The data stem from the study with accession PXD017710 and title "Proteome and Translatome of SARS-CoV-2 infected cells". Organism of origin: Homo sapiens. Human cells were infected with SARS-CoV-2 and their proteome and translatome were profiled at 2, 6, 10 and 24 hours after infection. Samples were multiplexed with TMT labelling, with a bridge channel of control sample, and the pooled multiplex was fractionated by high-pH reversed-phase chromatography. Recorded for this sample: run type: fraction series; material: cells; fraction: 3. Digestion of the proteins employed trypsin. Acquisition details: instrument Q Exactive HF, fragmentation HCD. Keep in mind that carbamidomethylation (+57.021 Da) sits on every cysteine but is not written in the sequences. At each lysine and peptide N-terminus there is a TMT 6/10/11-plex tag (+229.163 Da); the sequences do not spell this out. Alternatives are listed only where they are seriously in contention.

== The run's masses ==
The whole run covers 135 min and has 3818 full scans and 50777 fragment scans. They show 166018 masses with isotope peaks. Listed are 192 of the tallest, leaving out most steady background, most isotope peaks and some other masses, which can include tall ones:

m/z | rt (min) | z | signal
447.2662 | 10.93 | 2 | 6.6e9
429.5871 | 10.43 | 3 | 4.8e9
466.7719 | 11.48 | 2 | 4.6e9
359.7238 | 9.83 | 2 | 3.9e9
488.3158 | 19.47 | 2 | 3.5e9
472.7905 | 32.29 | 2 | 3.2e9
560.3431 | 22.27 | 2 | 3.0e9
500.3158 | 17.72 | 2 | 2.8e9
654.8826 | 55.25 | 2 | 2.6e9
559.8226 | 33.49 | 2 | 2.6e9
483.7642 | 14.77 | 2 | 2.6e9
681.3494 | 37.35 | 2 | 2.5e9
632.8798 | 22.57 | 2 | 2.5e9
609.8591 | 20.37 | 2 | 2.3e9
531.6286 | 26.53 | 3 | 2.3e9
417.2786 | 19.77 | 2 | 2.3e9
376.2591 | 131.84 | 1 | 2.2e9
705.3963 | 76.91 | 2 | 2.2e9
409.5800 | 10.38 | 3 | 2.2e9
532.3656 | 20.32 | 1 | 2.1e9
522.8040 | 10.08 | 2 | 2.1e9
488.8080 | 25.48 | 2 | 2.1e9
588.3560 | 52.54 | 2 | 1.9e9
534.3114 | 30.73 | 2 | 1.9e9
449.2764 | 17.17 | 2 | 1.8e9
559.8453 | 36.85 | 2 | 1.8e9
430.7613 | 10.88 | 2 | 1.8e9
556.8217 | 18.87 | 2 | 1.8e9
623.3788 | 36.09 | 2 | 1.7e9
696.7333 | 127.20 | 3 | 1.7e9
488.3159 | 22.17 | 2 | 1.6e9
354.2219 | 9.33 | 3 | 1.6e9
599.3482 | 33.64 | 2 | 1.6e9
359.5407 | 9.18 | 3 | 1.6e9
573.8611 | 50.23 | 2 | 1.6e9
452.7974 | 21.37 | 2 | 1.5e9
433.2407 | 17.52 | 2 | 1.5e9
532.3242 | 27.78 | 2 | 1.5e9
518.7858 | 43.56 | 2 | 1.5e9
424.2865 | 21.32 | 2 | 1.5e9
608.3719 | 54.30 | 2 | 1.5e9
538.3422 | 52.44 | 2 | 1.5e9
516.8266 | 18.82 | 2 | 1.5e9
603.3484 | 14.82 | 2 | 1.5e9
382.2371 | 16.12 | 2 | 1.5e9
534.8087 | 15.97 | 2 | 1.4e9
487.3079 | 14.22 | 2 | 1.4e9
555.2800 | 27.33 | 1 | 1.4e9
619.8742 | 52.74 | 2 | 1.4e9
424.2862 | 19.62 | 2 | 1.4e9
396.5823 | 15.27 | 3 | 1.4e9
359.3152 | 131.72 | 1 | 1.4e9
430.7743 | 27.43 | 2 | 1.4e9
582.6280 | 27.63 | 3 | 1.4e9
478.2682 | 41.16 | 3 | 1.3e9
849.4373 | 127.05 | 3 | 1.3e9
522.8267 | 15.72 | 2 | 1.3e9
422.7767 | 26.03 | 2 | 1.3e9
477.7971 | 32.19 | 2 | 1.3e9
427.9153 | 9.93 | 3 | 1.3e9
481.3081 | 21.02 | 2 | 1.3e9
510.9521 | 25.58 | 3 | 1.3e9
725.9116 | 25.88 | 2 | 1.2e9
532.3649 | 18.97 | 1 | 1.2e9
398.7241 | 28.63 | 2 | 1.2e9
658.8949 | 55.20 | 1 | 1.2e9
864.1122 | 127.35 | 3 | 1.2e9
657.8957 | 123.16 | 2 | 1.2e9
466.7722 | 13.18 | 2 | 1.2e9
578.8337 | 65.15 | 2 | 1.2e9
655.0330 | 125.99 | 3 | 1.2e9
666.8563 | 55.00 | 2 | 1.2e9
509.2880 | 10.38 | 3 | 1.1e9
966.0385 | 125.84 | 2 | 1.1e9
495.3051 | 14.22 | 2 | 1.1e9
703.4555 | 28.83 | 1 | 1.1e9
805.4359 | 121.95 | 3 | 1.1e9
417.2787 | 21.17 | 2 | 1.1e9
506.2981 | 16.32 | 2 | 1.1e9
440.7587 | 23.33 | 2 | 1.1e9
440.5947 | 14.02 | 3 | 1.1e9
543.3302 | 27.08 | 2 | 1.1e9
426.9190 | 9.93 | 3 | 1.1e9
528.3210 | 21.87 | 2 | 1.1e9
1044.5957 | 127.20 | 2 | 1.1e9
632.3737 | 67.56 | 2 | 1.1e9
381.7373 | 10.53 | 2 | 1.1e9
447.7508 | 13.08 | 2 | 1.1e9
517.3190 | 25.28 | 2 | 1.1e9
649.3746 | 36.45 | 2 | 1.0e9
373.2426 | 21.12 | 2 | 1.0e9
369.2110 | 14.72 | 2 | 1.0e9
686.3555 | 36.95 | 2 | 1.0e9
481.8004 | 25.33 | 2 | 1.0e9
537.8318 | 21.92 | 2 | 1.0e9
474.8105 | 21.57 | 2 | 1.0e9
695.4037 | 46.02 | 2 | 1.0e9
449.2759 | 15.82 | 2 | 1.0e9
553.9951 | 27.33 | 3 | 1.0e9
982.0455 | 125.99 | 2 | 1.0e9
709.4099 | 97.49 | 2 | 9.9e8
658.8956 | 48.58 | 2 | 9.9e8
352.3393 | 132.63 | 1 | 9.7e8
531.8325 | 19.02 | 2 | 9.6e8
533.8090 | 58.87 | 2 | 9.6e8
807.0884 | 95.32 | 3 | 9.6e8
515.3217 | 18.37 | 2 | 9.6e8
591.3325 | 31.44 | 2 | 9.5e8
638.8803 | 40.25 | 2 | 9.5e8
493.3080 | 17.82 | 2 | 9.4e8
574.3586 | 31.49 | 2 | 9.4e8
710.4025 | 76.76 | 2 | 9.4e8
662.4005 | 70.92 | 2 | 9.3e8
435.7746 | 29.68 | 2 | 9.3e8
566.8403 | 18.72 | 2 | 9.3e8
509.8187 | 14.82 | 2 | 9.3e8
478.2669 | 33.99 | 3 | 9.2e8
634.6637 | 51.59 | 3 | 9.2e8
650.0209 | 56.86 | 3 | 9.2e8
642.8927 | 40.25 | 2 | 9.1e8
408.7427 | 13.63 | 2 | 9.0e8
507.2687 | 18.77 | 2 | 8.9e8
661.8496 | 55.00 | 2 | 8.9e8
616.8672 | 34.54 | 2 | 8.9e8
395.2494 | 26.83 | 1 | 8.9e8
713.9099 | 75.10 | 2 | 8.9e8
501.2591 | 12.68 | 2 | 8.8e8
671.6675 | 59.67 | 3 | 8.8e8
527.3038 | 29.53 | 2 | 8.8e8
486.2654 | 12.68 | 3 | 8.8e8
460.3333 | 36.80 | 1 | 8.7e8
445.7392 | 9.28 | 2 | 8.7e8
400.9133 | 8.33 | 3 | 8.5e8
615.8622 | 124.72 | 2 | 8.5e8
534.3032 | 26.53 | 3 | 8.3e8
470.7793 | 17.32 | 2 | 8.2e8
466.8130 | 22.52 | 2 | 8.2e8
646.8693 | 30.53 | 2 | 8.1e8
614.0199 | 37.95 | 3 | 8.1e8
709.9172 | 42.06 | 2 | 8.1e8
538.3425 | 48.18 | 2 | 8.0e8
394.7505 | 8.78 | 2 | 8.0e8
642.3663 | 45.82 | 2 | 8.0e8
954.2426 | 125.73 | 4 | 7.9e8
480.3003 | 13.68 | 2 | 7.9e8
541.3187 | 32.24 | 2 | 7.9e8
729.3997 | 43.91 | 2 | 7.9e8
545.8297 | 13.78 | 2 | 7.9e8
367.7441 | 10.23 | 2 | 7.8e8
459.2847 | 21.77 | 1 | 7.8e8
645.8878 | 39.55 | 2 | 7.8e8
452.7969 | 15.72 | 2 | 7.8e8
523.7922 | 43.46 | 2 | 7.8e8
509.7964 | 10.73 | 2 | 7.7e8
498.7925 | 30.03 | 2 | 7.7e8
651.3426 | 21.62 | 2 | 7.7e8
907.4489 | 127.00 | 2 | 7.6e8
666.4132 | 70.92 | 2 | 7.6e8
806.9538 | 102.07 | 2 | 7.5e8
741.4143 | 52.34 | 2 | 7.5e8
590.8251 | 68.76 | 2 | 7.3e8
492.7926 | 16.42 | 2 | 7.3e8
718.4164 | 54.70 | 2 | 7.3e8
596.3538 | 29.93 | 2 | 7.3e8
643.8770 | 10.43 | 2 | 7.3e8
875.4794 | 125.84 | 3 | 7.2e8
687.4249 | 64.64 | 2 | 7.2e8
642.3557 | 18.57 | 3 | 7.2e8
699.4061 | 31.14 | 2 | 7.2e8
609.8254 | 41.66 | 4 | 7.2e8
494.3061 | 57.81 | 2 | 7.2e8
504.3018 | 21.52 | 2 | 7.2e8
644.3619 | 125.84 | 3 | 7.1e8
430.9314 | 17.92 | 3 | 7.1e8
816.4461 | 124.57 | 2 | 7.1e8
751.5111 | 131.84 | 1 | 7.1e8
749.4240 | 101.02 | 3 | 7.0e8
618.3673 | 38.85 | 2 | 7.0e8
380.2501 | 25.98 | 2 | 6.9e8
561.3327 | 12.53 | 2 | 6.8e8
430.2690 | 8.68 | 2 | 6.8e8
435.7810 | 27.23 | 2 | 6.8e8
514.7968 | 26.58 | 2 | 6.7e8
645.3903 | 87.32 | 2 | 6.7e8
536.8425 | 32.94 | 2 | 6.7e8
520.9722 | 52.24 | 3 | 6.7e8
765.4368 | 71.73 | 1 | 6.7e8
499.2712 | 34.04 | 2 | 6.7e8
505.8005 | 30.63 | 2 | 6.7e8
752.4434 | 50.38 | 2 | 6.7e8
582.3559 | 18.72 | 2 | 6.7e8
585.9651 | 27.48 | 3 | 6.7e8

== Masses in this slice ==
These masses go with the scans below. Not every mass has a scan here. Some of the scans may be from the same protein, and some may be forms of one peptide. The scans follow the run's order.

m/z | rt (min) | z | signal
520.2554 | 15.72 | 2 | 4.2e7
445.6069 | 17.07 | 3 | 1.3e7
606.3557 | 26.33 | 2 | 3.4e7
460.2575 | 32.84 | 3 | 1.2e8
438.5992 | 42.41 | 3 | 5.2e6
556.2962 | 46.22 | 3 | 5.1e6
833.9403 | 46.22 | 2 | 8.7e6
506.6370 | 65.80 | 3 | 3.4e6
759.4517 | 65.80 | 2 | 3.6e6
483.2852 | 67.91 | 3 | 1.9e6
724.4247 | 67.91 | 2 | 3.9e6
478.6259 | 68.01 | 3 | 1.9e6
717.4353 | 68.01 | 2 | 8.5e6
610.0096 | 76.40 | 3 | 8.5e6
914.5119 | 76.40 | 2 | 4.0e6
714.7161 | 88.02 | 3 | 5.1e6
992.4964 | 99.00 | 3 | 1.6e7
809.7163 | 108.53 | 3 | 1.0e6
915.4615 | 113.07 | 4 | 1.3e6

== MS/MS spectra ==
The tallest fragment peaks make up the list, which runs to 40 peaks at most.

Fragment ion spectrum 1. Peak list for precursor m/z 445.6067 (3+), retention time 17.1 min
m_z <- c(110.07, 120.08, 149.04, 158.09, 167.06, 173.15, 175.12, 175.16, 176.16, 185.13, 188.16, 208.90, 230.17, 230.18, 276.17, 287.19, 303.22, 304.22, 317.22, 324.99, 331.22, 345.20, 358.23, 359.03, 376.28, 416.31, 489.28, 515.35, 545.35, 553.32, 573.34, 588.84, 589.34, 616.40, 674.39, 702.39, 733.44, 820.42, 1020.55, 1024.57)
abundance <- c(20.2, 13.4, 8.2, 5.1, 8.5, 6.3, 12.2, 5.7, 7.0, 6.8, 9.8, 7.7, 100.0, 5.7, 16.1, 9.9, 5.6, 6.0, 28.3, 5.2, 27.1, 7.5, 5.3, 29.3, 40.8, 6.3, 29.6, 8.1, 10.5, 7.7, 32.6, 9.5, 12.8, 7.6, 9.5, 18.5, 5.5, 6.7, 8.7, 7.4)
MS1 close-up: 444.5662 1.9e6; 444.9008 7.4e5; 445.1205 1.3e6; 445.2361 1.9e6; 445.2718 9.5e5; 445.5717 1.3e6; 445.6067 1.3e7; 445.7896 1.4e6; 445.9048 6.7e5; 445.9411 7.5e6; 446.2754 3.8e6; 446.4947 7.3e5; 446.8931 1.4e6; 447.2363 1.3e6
Peak identities: 376.28 -> y1 | 317.22 -> y3 2+ | 331.22 -> b1 | 573.34 -> b3 | 702.39 -> b4 | 515.35 -> y2-NH3 | 616.40 -> y3-NH3 | 303.22 -> a1 | 416.31 -> a2 | 545.35 -> a3 | 674.39 -> a4 | 230.17 -> cleaved tag
Best hit: TLEETRK (prob. 0.90)
Source protein: TATA element modulatory factor (TMF1, P82094)

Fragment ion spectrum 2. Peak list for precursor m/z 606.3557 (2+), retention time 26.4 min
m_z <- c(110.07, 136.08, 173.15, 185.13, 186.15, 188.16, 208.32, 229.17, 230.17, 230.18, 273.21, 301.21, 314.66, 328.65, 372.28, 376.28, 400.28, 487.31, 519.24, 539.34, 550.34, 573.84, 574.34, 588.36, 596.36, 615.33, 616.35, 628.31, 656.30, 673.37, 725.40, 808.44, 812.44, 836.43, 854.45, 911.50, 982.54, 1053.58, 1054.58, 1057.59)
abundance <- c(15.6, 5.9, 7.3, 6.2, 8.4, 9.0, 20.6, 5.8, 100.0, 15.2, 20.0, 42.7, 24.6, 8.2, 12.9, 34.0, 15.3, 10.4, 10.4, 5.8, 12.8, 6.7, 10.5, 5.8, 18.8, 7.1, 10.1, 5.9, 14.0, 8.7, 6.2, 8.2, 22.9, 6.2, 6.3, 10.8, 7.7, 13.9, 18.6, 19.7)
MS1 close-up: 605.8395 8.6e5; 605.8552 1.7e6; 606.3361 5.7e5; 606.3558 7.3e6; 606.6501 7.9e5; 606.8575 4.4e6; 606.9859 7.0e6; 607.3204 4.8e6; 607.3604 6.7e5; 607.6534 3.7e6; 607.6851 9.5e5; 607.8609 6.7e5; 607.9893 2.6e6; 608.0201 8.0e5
Peak identities: 376.28 -> y1 | 539.34 -> y2 | 596.36 -> y3 | 725.40 -> y4 | 812.44 -> y5 | 911.50 -> y6 | 301.21 -> b1 | 400.28 -> b2 | 487.31 -> b3 | 616.35 -> b4 | 673.37 -> b5 | 836.43 -> b6 | 273.21 -> a1 | 372.28 -> a2 | 588.36 -> a4 | 808.44 -> a6 | 136.08 -> imm Y | 230.17 -> cleaved tag
Best hit: AVSEGYK (prob. 0.99)
Source protein: Cytidine deaminase (CDA, P32320)

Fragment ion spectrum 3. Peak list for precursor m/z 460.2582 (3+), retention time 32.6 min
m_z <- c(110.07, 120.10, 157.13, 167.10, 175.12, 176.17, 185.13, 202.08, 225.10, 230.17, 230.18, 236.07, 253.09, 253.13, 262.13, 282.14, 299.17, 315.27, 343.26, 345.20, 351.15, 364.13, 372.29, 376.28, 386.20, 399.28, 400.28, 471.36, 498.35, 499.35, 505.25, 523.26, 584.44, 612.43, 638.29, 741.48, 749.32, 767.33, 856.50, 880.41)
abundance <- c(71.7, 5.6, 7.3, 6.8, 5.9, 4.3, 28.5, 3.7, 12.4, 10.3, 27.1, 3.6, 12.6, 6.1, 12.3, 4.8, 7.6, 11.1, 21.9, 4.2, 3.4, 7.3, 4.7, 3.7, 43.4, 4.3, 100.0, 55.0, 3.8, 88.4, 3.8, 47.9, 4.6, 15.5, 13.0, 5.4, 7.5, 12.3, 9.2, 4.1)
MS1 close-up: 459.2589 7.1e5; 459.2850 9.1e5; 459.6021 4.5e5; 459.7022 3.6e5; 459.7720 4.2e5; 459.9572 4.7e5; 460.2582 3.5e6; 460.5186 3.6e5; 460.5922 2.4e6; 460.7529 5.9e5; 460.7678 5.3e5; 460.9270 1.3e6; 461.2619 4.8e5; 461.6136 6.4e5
Peak identities: nothing assigned
Best hit: unidentified

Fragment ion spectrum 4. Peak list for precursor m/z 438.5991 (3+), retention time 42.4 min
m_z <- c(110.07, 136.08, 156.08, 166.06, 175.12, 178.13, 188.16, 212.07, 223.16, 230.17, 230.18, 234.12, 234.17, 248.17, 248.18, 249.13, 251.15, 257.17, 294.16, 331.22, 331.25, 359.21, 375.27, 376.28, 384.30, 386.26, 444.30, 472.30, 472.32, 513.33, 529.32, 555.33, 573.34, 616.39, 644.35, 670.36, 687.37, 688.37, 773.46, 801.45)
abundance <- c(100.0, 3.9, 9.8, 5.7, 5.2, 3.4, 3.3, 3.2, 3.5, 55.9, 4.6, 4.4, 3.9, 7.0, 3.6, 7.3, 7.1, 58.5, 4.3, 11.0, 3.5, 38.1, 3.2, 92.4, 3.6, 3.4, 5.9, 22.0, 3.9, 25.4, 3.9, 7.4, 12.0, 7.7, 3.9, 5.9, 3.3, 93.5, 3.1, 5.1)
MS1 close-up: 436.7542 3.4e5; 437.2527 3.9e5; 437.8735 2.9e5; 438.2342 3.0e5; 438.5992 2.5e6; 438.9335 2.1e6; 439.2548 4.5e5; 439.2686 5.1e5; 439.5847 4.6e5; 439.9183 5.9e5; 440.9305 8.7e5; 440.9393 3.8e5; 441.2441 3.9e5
Peak identities: 376.28 -> y1 | 513.33 -> y2 | 257.17 -> y2 2+ | 359.21 -> b1 | 472.30 -> b2 | 573.34 -> b3 | 688.37 -> b4 | 801.45 -> b5 | 555.33 -> b3-H2O | 670.36 -> b4-H2O | 331.22 -> a1 | 444.30 -> a2 | 773.46 -> a5 | 223.16 -> internal LH-CO | 251.15 -> internal LH | 110.07 -> imm H | 230.17 -> cleaved tag
Best hit: ELTDLHK (prob. 0.99)
Source protein: TATA element modulatory factor (TMF1, P82094)

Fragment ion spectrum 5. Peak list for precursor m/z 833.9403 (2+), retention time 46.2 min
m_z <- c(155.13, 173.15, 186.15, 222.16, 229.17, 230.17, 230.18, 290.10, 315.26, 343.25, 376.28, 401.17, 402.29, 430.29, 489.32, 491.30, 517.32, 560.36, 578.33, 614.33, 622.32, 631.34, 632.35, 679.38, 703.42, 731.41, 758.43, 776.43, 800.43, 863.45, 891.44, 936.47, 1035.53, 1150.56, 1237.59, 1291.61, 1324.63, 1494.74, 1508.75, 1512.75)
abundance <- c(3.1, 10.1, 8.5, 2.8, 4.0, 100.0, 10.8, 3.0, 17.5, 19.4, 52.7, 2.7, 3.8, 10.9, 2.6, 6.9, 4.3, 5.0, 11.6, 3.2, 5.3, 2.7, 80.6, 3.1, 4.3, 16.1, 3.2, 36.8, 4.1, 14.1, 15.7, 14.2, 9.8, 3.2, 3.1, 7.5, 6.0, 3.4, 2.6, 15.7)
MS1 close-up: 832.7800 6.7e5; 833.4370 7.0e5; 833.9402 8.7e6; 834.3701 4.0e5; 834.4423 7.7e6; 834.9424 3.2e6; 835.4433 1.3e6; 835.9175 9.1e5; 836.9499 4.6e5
Peak identities: 376.28 -> y1 | 491.30 -> y2 | 578.33 -> y3 | 679.38 -> y4 | 776.43 -> y5 | 936.47 -> y6 | 1035.53 -> y7 | 1150.56 -> y8 | 1237.59 -> y9 | 1324.63 -> y10 | 343.25 -> b1 | 430.29 -> b2 | 517.32 -> b3 | 632.35 -> b4 | 731.41 -> b5 | 891.44 -> b6 | 1291.61 -> b10 | 758.43 -> y5-H2O | 614.33 -> b4-H2O | 315.26 -> a1 | 402.29 -> a2 | 489.32 -> a3 | 703.42 -> a5 | 863.45 -> a6 | 290.10 -> internal SSD | 401.17 -> internal PTSD | 230.17 -> cleaved tag
Best hit: LSSDVCPTSDK (prob. 0.99)
Source protein: Cation-independent mannose-6-phosphate receptor (IGF2R, P11717)

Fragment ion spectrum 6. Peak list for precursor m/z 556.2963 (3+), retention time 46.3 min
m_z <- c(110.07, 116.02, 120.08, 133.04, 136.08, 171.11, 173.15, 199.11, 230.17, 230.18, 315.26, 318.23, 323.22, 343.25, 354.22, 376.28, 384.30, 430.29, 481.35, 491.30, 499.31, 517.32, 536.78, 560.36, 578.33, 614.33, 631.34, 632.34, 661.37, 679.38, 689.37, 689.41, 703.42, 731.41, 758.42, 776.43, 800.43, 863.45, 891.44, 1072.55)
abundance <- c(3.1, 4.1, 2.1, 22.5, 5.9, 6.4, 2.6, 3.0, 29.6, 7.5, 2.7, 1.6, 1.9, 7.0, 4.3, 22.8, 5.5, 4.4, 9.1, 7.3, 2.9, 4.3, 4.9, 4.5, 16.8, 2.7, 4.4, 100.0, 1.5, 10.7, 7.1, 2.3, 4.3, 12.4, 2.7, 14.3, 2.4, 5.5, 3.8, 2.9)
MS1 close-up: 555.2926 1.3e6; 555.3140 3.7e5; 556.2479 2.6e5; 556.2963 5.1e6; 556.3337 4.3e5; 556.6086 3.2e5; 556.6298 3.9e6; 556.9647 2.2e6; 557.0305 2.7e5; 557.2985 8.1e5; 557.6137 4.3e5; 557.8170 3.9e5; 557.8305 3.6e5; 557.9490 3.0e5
The same neutral mass as scan 5, at another charge and at about the same time. The peaks in common include scan 5's b4, b5, b6, y1, y2, y3, y4 and y5.
Peak identities: 376.28 -> y1 | 491.30 -> y2 | 578.33 -> y3 | 679.38 -> y4 | 776.43 -> y5 | 343.25 -> b1 | 430.29 -> b2 | 517.32 -> b3 | 632.34 -> b4 | 731.41 -> b5 | 891.44 -> b6 | 661.37 -> y4-H2O | 758.42 -> y5-H2O | 499.31 -> b3-H2O | 614.33 -> b4-H2O | 315.26 -> a1 | 703.42 -> a5 | 863.45 -> a6 | 171.11 -> internal PT-CO | 199.11 -> internal PT | 133.04 -> imm C(cam) | 230.17 -> cleaved tag
Best hit: LSSDVCPTSDK (prob. 0.99)
Source protein: Cation-independent mannose-6-phosphate receptor (IGF2R, P11717)

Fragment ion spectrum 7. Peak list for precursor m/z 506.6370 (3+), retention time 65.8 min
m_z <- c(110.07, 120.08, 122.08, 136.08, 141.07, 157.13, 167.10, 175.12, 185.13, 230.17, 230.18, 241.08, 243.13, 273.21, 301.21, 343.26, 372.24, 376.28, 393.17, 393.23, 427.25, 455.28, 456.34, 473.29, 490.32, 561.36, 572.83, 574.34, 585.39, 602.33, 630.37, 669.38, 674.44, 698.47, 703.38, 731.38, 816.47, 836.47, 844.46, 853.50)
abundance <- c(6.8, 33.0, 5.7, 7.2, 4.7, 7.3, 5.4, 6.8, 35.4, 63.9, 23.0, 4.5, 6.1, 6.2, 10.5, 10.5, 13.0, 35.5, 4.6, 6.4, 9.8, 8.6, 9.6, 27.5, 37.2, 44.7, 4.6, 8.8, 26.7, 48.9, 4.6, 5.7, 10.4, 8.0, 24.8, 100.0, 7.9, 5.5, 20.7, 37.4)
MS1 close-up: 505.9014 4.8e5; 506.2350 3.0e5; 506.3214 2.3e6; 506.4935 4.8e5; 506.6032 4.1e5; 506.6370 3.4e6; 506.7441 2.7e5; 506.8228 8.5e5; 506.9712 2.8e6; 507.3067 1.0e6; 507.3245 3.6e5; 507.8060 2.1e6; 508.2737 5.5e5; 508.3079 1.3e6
Peak identities: 376.28 -> y1 | 490.32 -> y2 | 561.36 -> y3 | 674.44 -> y4 | 301.21 -> b1 | 372.24 -> b2 | 473.29 -> b3 | 602.33 -> b4 | 731.38 -> b5 | 844.46 -> b6 | 455.28 -> b3-H2O | 273.21 -> a1 | 574.34 -> a4 | 703.38 -> a5 | 816.47 -> a6 | 157.13 -> internal LA-CO | 185.13 -> internal LA | 243.13 -> internal EL | 427.25 -> internal ELLA | 230.17 -> cleaved tag
Best hit: AATEELLANK (prob. 0.99)
Source protein: TATA element modulatory factor (TMF1, P82094)

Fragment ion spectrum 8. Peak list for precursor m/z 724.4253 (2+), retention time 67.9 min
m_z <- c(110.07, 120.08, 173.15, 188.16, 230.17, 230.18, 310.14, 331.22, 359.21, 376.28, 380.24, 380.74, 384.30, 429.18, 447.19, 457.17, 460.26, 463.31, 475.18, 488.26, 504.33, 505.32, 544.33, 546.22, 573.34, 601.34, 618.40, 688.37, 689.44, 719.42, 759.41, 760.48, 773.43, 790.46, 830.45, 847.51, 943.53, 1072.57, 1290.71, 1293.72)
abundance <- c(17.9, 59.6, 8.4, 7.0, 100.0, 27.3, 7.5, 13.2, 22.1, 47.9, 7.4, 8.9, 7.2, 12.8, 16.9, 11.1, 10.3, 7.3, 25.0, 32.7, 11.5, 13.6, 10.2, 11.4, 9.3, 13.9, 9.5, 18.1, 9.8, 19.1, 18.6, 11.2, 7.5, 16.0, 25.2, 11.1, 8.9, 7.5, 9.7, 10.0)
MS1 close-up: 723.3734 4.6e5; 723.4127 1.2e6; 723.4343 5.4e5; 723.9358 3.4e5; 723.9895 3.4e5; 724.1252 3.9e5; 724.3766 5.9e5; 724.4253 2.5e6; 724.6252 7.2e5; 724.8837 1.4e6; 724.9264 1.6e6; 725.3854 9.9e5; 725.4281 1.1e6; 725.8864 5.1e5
Peak identities: 376.28 -> y1 | 505.32 -> y2 | 618.40 -> y3 | 689.44 -> y4 | 760.48 -> y5 | 380.74 -> y5 2+ | 847.51 -> y6 | 359.21 -> b1 | 488.26 -> b2 | 601.34 -> b3 | 688.37 -> b4 | 759.41 -> b5 | 830.45 -> b6 | 943.53 -> b7 | 1072.57 -> b8 | 331.22 -> a1 | 460.26 -> a2 | 573.34 -> a3 | 230.17 -> cleaved tag
Best hit: EELSAALEK (prob. 0.99)
Source protein: TATA element modulatory factor (TMF1, P82094)

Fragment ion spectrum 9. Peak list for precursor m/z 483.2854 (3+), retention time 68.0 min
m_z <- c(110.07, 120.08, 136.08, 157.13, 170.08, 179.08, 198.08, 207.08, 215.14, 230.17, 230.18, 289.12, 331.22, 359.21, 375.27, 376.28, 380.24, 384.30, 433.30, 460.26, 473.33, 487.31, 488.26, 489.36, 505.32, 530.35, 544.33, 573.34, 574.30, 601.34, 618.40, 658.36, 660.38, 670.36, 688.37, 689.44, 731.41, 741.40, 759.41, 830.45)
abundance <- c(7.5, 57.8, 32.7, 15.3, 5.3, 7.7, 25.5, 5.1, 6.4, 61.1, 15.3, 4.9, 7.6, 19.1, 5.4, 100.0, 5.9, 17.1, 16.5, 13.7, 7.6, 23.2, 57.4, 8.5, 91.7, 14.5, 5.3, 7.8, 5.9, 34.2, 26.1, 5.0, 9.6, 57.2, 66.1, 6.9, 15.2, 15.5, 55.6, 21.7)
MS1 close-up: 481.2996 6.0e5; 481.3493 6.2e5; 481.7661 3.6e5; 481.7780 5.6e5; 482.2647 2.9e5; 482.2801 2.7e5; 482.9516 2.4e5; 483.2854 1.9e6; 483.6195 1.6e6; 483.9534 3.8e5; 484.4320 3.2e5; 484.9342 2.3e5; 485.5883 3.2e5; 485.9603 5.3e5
The same neutral mass as scan 8, at another charge and at about the same time. Shared peaks include scan 8's b3, b4, b5, b6, y1, y2, y3 and y4.
Peak identities: 376.28 -> y1 | 505.32 -> y2 | 618.40 -> y3 | 689.44 -> y4 | 359.21 -> b1 | 488.26 -> b2 | 601.34 -> b3 | 688.37 -> b4 | 759.41 -> b5 | 830.45 -> b6 | 487.31 -> y2-H2O | 670.36 -> b4-H2O | 741.40 -> b5-H2O | 331.22 -> a1 | 460.26 -> a2 | 573.34 -> a3 | 660.38 -> a4 | 731.41 -> a5 | 230.17 -> cleaved tag
Best hit: EELSAALEK (prob. 0.99)
Source protein: TATA element modulatory factor (TMF1, P82094)

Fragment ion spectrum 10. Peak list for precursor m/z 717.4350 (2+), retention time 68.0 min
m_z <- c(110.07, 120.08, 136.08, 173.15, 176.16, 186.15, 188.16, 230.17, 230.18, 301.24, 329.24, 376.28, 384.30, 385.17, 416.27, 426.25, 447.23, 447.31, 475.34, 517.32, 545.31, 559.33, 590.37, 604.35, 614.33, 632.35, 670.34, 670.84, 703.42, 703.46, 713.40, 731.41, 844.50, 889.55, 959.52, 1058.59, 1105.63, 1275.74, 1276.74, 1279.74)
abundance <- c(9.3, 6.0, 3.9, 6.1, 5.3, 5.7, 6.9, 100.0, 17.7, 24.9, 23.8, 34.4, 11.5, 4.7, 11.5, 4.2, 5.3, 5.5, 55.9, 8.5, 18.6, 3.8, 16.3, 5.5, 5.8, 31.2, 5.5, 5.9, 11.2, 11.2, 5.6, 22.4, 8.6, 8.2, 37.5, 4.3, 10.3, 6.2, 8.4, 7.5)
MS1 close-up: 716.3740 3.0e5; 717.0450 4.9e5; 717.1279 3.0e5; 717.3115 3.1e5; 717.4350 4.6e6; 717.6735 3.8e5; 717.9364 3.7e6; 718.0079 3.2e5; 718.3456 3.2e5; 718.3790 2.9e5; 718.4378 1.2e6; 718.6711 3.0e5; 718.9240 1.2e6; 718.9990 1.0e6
Peak identities: 376.28 -> y1 | 475.34 -> y2 | 590.37 -> y3 | 703.46 -> y4 | 889.55 -> y6 | 1105.63 -> y8 | 329.24 -> b1 | 416.27 -> b2 | 545.31 -> b3 | 632.35 -> b4 | 731.41 -> b5 | 844.50 -> b6 | 959.52 -> b7 | 1058.59 -> b8 | 614.33 -> b4-H2O | 713.40 -> b5-H2O | 301.24 -> a1 | 517.32 -> a3 | 604.35 -> a4 | 703.42 -> a5 | 230.17 -> cleaved tag
Best hit: VSESVIDVK (prob. 0.99)
Source protein: TATA element modulatory factor (TMF1, P82094)

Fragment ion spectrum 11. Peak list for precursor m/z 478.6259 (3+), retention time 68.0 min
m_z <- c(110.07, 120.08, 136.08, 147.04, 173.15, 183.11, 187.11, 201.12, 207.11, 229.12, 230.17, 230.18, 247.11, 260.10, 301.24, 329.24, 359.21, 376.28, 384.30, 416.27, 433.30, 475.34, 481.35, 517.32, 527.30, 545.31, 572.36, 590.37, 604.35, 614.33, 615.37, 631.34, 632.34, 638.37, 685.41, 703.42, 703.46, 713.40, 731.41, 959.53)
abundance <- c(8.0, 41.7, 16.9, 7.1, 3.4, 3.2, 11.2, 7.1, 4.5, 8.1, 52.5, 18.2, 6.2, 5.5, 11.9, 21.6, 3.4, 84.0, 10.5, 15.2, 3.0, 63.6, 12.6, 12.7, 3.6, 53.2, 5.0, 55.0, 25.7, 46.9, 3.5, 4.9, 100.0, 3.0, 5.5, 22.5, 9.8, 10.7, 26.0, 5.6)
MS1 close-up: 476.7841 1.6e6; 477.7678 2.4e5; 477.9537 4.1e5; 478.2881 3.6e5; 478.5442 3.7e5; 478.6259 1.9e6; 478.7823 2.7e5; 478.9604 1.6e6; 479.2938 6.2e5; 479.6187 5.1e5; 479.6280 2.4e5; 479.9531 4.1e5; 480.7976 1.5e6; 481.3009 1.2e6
The same neutral mass as scan 10, in a different charge state and at about the same time. Shared peaks include scan 10's b3, b4, b5, b7, y1, y2, y3 and y4.
Peak identities: 376.28 -> y1 | 475.34 -> y2 | 590.37 -> y3 | 703.46 -> y4 | 329.24 -> b1 | 416.27 -> b2 | 545.31 -> b3 | 632.34 -> b4 | 731.41 -> b5 | 959.53 -> b7 | 572.36 -> y3-H2O | 527.30 -> b3-H2O | 614.33 -> b4-H2O | 713.40 -> b5-H2O | 301.24 -> a1 | 517.32 -> a3 | 604.35 -> a4 | 703.42 -> a5 | 187.11 -> internal SV | 201.12 -> internal ID-CO | 229.12 -> internal ID | 230.17 -> cleaved tag
Best hit: VSESVIDVK (prob. 0.99)
Source protein: TATA element modulatory factor (TMF1, P82094)

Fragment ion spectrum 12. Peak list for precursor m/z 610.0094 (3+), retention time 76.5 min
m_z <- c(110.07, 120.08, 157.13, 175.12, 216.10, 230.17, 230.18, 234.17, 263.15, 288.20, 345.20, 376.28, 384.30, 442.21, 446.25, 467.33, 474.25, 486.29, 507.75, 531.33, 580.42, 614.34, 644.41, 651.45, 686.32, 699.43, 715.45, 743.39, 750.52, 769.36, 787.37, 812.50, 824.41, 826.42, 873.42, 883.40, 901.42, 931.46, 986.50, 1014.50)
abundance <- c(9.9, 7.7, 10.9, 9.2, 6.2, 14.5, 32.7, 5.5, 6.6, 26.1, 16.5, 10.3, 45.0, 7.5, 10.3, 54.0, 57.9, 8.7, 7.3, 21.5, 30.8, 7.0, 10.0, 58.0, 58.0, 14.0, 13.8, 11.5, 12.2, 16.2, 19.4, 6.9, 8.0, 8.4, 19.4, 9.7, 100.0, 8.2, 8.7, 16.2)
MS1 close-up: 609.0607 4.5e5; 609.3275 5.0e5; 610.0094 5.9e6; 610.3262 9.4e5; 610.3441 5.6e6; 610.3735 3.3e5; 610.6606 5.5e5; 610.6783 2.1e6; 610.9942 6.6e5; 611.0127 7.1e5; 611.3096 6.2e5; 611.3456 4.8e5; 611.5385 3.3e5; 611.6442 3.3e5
Peak identities: 175.12 -> y1 | 288.20 -> y2 | 486.29 -> b2 | 614.34 -> b3 | 743.39 -> b4 | 826.42 -> b5-H2O | 230.17 -> cleaved tag
Best hit: QQQETLAIQVGDLR (prob. 0.90)
Source protein: TATA element modulatory factor (TMF1, P82094)

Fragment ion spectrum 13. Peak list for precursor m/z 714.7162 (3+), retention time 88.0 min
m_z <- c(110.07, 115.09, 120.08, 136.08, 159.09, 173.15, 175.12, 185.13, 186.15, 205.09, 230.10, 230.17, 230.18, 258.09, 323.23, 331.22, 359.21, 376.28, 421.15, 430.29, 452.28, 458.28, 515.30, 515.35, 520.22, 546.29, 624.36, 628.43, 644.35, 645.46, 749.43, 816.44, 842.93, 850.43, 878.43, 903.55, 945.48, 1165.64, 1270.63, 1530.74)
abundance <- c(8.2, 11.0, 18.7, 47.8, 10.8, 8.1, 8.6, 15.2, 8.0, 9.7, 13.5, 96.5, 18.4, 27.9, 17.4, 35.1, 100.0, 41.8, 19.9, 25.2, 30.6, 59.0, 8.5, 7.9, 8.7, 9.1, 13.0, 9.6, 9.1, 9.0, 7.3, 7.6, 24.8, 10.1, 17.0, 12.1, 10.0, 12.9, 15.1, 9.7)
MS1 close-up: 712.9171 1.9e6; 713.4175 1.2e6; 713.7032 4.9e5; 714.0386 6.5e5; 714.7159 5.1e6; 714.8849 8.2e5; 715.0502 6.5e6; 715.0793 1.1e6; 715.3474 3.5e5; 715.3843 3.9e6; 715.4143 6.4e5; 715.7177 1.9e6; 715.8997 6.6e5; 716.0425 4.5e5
Peak identities: 376.28 -> y1 | 645.46 -> y3 | 323.23 -> y3 2+ | 903.55 -> y5 | 452.28 -> y5 2+ | 1165.64 -> y7 | 842.93 -> y11 2+ | 359.21 -> b1 | 458.28 -> b2 | 878.43 -> b5 | 515.35 -> y2-NH3 | 628.43 -> y3-NH3 | 331.22 -> a1 | 430.29 -> a2 | 850.43 -> a5 | 230.10 -> internal PC-CO | 258.09 -> internal PC | 421.15 -> internal PCY | 520.22 -> internal VPCY | 120.08 -> imm F | 136.08 -> imm Y | 230.17 -> cleaved tag
Best hit: EVPCYVFDEELRK (prob. 0.99)
Source protein: Cation-independent mannose-6-phosphate receptor (IGF2R, P11717)

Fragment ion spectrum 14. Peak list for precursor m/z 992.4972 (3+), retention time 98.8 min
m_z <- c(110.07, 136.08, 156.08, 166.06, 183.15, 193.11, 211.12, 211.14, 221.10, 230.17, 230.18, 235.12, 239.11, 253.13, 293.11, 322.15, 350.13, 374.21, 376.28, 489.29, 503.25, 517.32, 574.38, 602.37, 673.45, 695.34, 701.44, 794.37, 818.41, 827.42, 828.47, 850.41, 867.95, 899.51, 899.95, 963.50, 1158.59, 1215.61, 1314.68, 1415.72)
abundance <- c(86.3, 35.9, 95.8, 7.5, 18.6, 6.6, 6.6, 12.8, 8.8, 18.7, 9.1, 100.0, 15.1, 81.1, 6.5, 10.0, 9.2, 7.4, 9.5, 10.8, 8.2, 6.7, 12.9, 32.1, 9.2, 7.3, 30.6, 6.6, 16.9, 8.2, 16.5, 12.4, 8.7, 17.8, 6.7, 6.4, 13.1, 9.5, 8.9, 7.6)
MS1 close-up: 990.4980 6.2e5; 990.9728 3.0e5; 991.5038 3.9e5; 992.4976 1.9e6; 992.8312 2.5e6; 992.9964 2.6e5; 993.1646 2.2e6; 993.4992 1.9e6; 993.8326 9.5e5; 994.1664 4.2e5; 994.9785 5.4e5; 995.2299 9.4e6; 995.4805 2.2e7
Peak identities: 376.28 -> y1 | 517.32 -> b3 | 828.47 -> b6 | 230.17 -> cleaved tag
Best hit: SLSPVDPVEPISNSEPSMNSDMGK (prob. 0.50)
Source protein: Vezatin (VEZT, Q9HBM0), if the peptide is right

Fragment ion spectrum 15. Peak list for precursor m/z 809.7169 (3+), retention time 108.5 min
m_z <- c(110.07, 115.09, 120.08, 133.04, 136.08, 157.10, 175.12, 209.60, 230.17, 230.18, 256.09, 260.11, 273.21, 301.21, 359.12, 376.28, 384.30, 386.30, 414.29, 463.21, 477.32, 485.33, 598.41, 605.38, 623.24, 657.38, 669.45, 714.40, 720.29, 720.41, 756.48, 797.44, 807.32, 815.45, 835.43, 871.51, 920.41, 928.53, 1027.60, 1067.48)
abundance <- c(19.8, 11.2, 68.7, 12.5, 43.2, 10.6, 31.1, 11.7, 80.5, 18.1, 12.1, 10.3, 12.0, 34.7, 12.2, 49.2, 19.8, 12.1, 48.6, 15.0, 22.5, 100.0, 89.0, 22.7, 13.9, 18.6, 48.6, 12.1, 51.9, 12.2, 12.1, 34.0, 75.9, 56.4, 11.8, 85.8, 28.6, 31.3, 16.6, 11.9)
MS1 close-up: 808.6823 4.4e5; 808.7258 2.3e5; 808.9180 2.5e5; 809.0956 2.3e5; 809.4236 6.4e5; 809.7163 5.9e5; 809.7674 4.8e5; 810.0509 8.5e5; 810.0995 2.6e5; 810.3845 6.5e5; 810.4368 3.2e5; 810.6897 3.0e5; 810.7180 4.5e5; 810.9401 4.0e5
Peak identities: 175.12 -> y1 | 463.21 -> y4 | 623.24 -> y5 | 720.29 -> y6 | 807.32 -> y7 | 920.41 -> y8 | 1067.48 -> y9 | 301.21 -> b1 | 414.29 -> b2 | 485.33 -> b3 | 598.41 -> b4 | 669.45 -> b5 | 756.48 -> b6 | 871.51 -> b7 | 273.21 -> a1 | 386.30 -> a2 | 260.11 -> internal MQ | 359.12 -> internal QDD | 120.08 -> imm F | 133.04 -> imm C(cam) | 230.17 -> cleaved tag
Best hit: AIAIASDMQDDFISPCGACR (prob. 0.99)
Source protein: Cytidine deaminase (CDA, P32320)

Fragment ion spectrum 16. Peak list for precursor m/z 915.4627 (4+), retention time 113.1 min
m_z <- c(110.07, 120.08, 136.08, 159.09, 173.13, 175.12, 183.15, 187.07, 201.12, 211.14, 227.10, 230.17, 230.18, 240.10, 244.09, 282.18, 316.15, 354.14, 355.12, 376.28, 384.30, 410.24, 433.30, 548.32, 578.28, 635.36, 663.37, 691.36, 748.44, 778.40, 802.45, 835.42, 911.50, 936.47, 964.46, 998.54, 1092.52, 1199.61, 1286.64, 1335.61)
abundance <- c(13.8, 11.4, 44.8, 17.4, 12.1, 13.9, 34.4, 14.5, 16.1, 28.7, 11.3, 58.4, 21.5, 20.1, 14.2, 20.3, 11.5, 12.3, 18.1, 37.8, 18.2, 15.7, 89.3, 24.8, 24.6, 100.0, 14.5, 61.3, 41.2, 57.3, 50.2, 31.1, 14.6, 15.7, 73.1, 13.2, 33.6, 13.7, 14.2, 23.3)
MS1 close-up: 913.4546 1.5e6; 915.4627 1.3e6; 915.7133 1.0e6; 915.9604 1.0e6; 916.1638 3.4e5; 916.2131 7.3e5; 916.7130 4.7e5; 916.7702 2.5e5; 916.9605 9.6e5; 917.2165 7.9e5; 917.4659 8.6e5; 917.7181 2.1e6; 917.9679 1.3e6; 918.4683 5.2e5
Peak identities: 376.28 -> y1 | 433.30 -> y2 | 548.32 -> y3 | 635.36 -> y4 | 748.44 -> y5 | 911.50 -> y6 | 998.54 -> y7 | 1199.61 -> y10 | 1286.64 -> y11 | 578.28 -> b3 | 691.36 -> b4 | 778.40 -> b5 | 835.42 -> b6 | 964.46 -> b7 | 1092.52 -> b8 | 1335.61 -> b10 | 663.37 -> a4 | 936.47 -> a7 | 173.13 -> internal SL-CO | 183.15 -> internal PL-CO | 187.07 -> internal GE | 201.12 -> internal SL | 211.14 -> internal PL | 244.09 -> internal QD | 282.18 -> internal PLA | 316.15 -> internal SID | 410.24 -> internal PLAQ | 136.08 -> imm Y | 230.17 -> cleaved tag
Best hit: TCSLSGEQQDVSIDLTPLAQSGGSSYISDGK (prob. 0.99)
Source protein: Cation-independent mannose-6-phosphate receptor (IGF2R, P11717)

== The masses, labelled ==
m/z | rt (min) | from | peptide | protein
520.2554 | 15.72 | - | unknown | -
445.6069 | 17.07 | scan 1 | TLEETRK | TMF1
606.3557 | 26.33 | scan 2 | AVSEGYK | CDA
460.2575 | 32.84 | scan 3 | unknown | -
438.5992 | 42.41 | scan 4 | ELTDLHK | TMF1
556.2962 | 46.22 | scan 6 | LSSDVCPTSDK | IGF2R
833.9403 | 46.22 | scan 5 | LSSDVCPTSDK | IGF2R
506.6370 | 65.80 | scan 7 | AATEELLANK | TMF1
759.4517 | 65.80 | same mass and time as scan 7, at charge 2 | AATEELLANK | TMF1
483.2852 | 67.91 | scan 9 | EELSAALEK | TMF1
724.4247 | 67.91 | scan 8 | EELSAALEK | TMF1
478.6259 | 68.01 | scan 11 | VSESVIDVK | TMF1
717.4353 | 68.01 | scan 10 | VSESVIDVK | TMF1
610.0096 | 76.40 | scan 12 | QQQETLAIQVGDLR | TMF1
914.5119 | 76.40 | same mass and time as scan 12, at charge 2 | QQQETLAIQVGDLR | TMF1
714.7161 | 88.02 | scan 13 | EVPCYVFDEELRK | IGF2R
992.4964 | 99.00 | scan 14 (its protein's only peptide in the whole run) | SLSPVDPVEPISNSEPSMNSDMGK (uncertain) | VEZT, if the peptide is right (rests on one peptide)
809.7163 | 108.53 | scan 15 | AIAIASDMQDDFISPCGACR | CDA
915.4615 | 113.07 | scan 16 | TCSLSGEQQDVSIDLTPLAQSGGSSYISDGK | IGF2R

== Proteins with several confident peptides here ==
- Scans 1, 4, 7, 8, 9, 10, 11 and 12: 6 peptides of TATA element modulatory factor (TMF1, P82094). These scans cover residues 196-204, 666-672, 694-702, 709-722, 816-825 and 880-886 of its 1093 residues.
- Scans 2 and 15: 2 peptides of Cytidine deaminase (CDA, P32320). These scans cover residues 74-80 and 84-103 of its 146 residues.
- Scans 5, 6, 13 and 16: 3 peptides of Cation-independent mannose-6-phosphate receptor (IGF2R, P11717). These scans cover residues 171-183, 327-357 and 1265-1275 of its 2491 residues.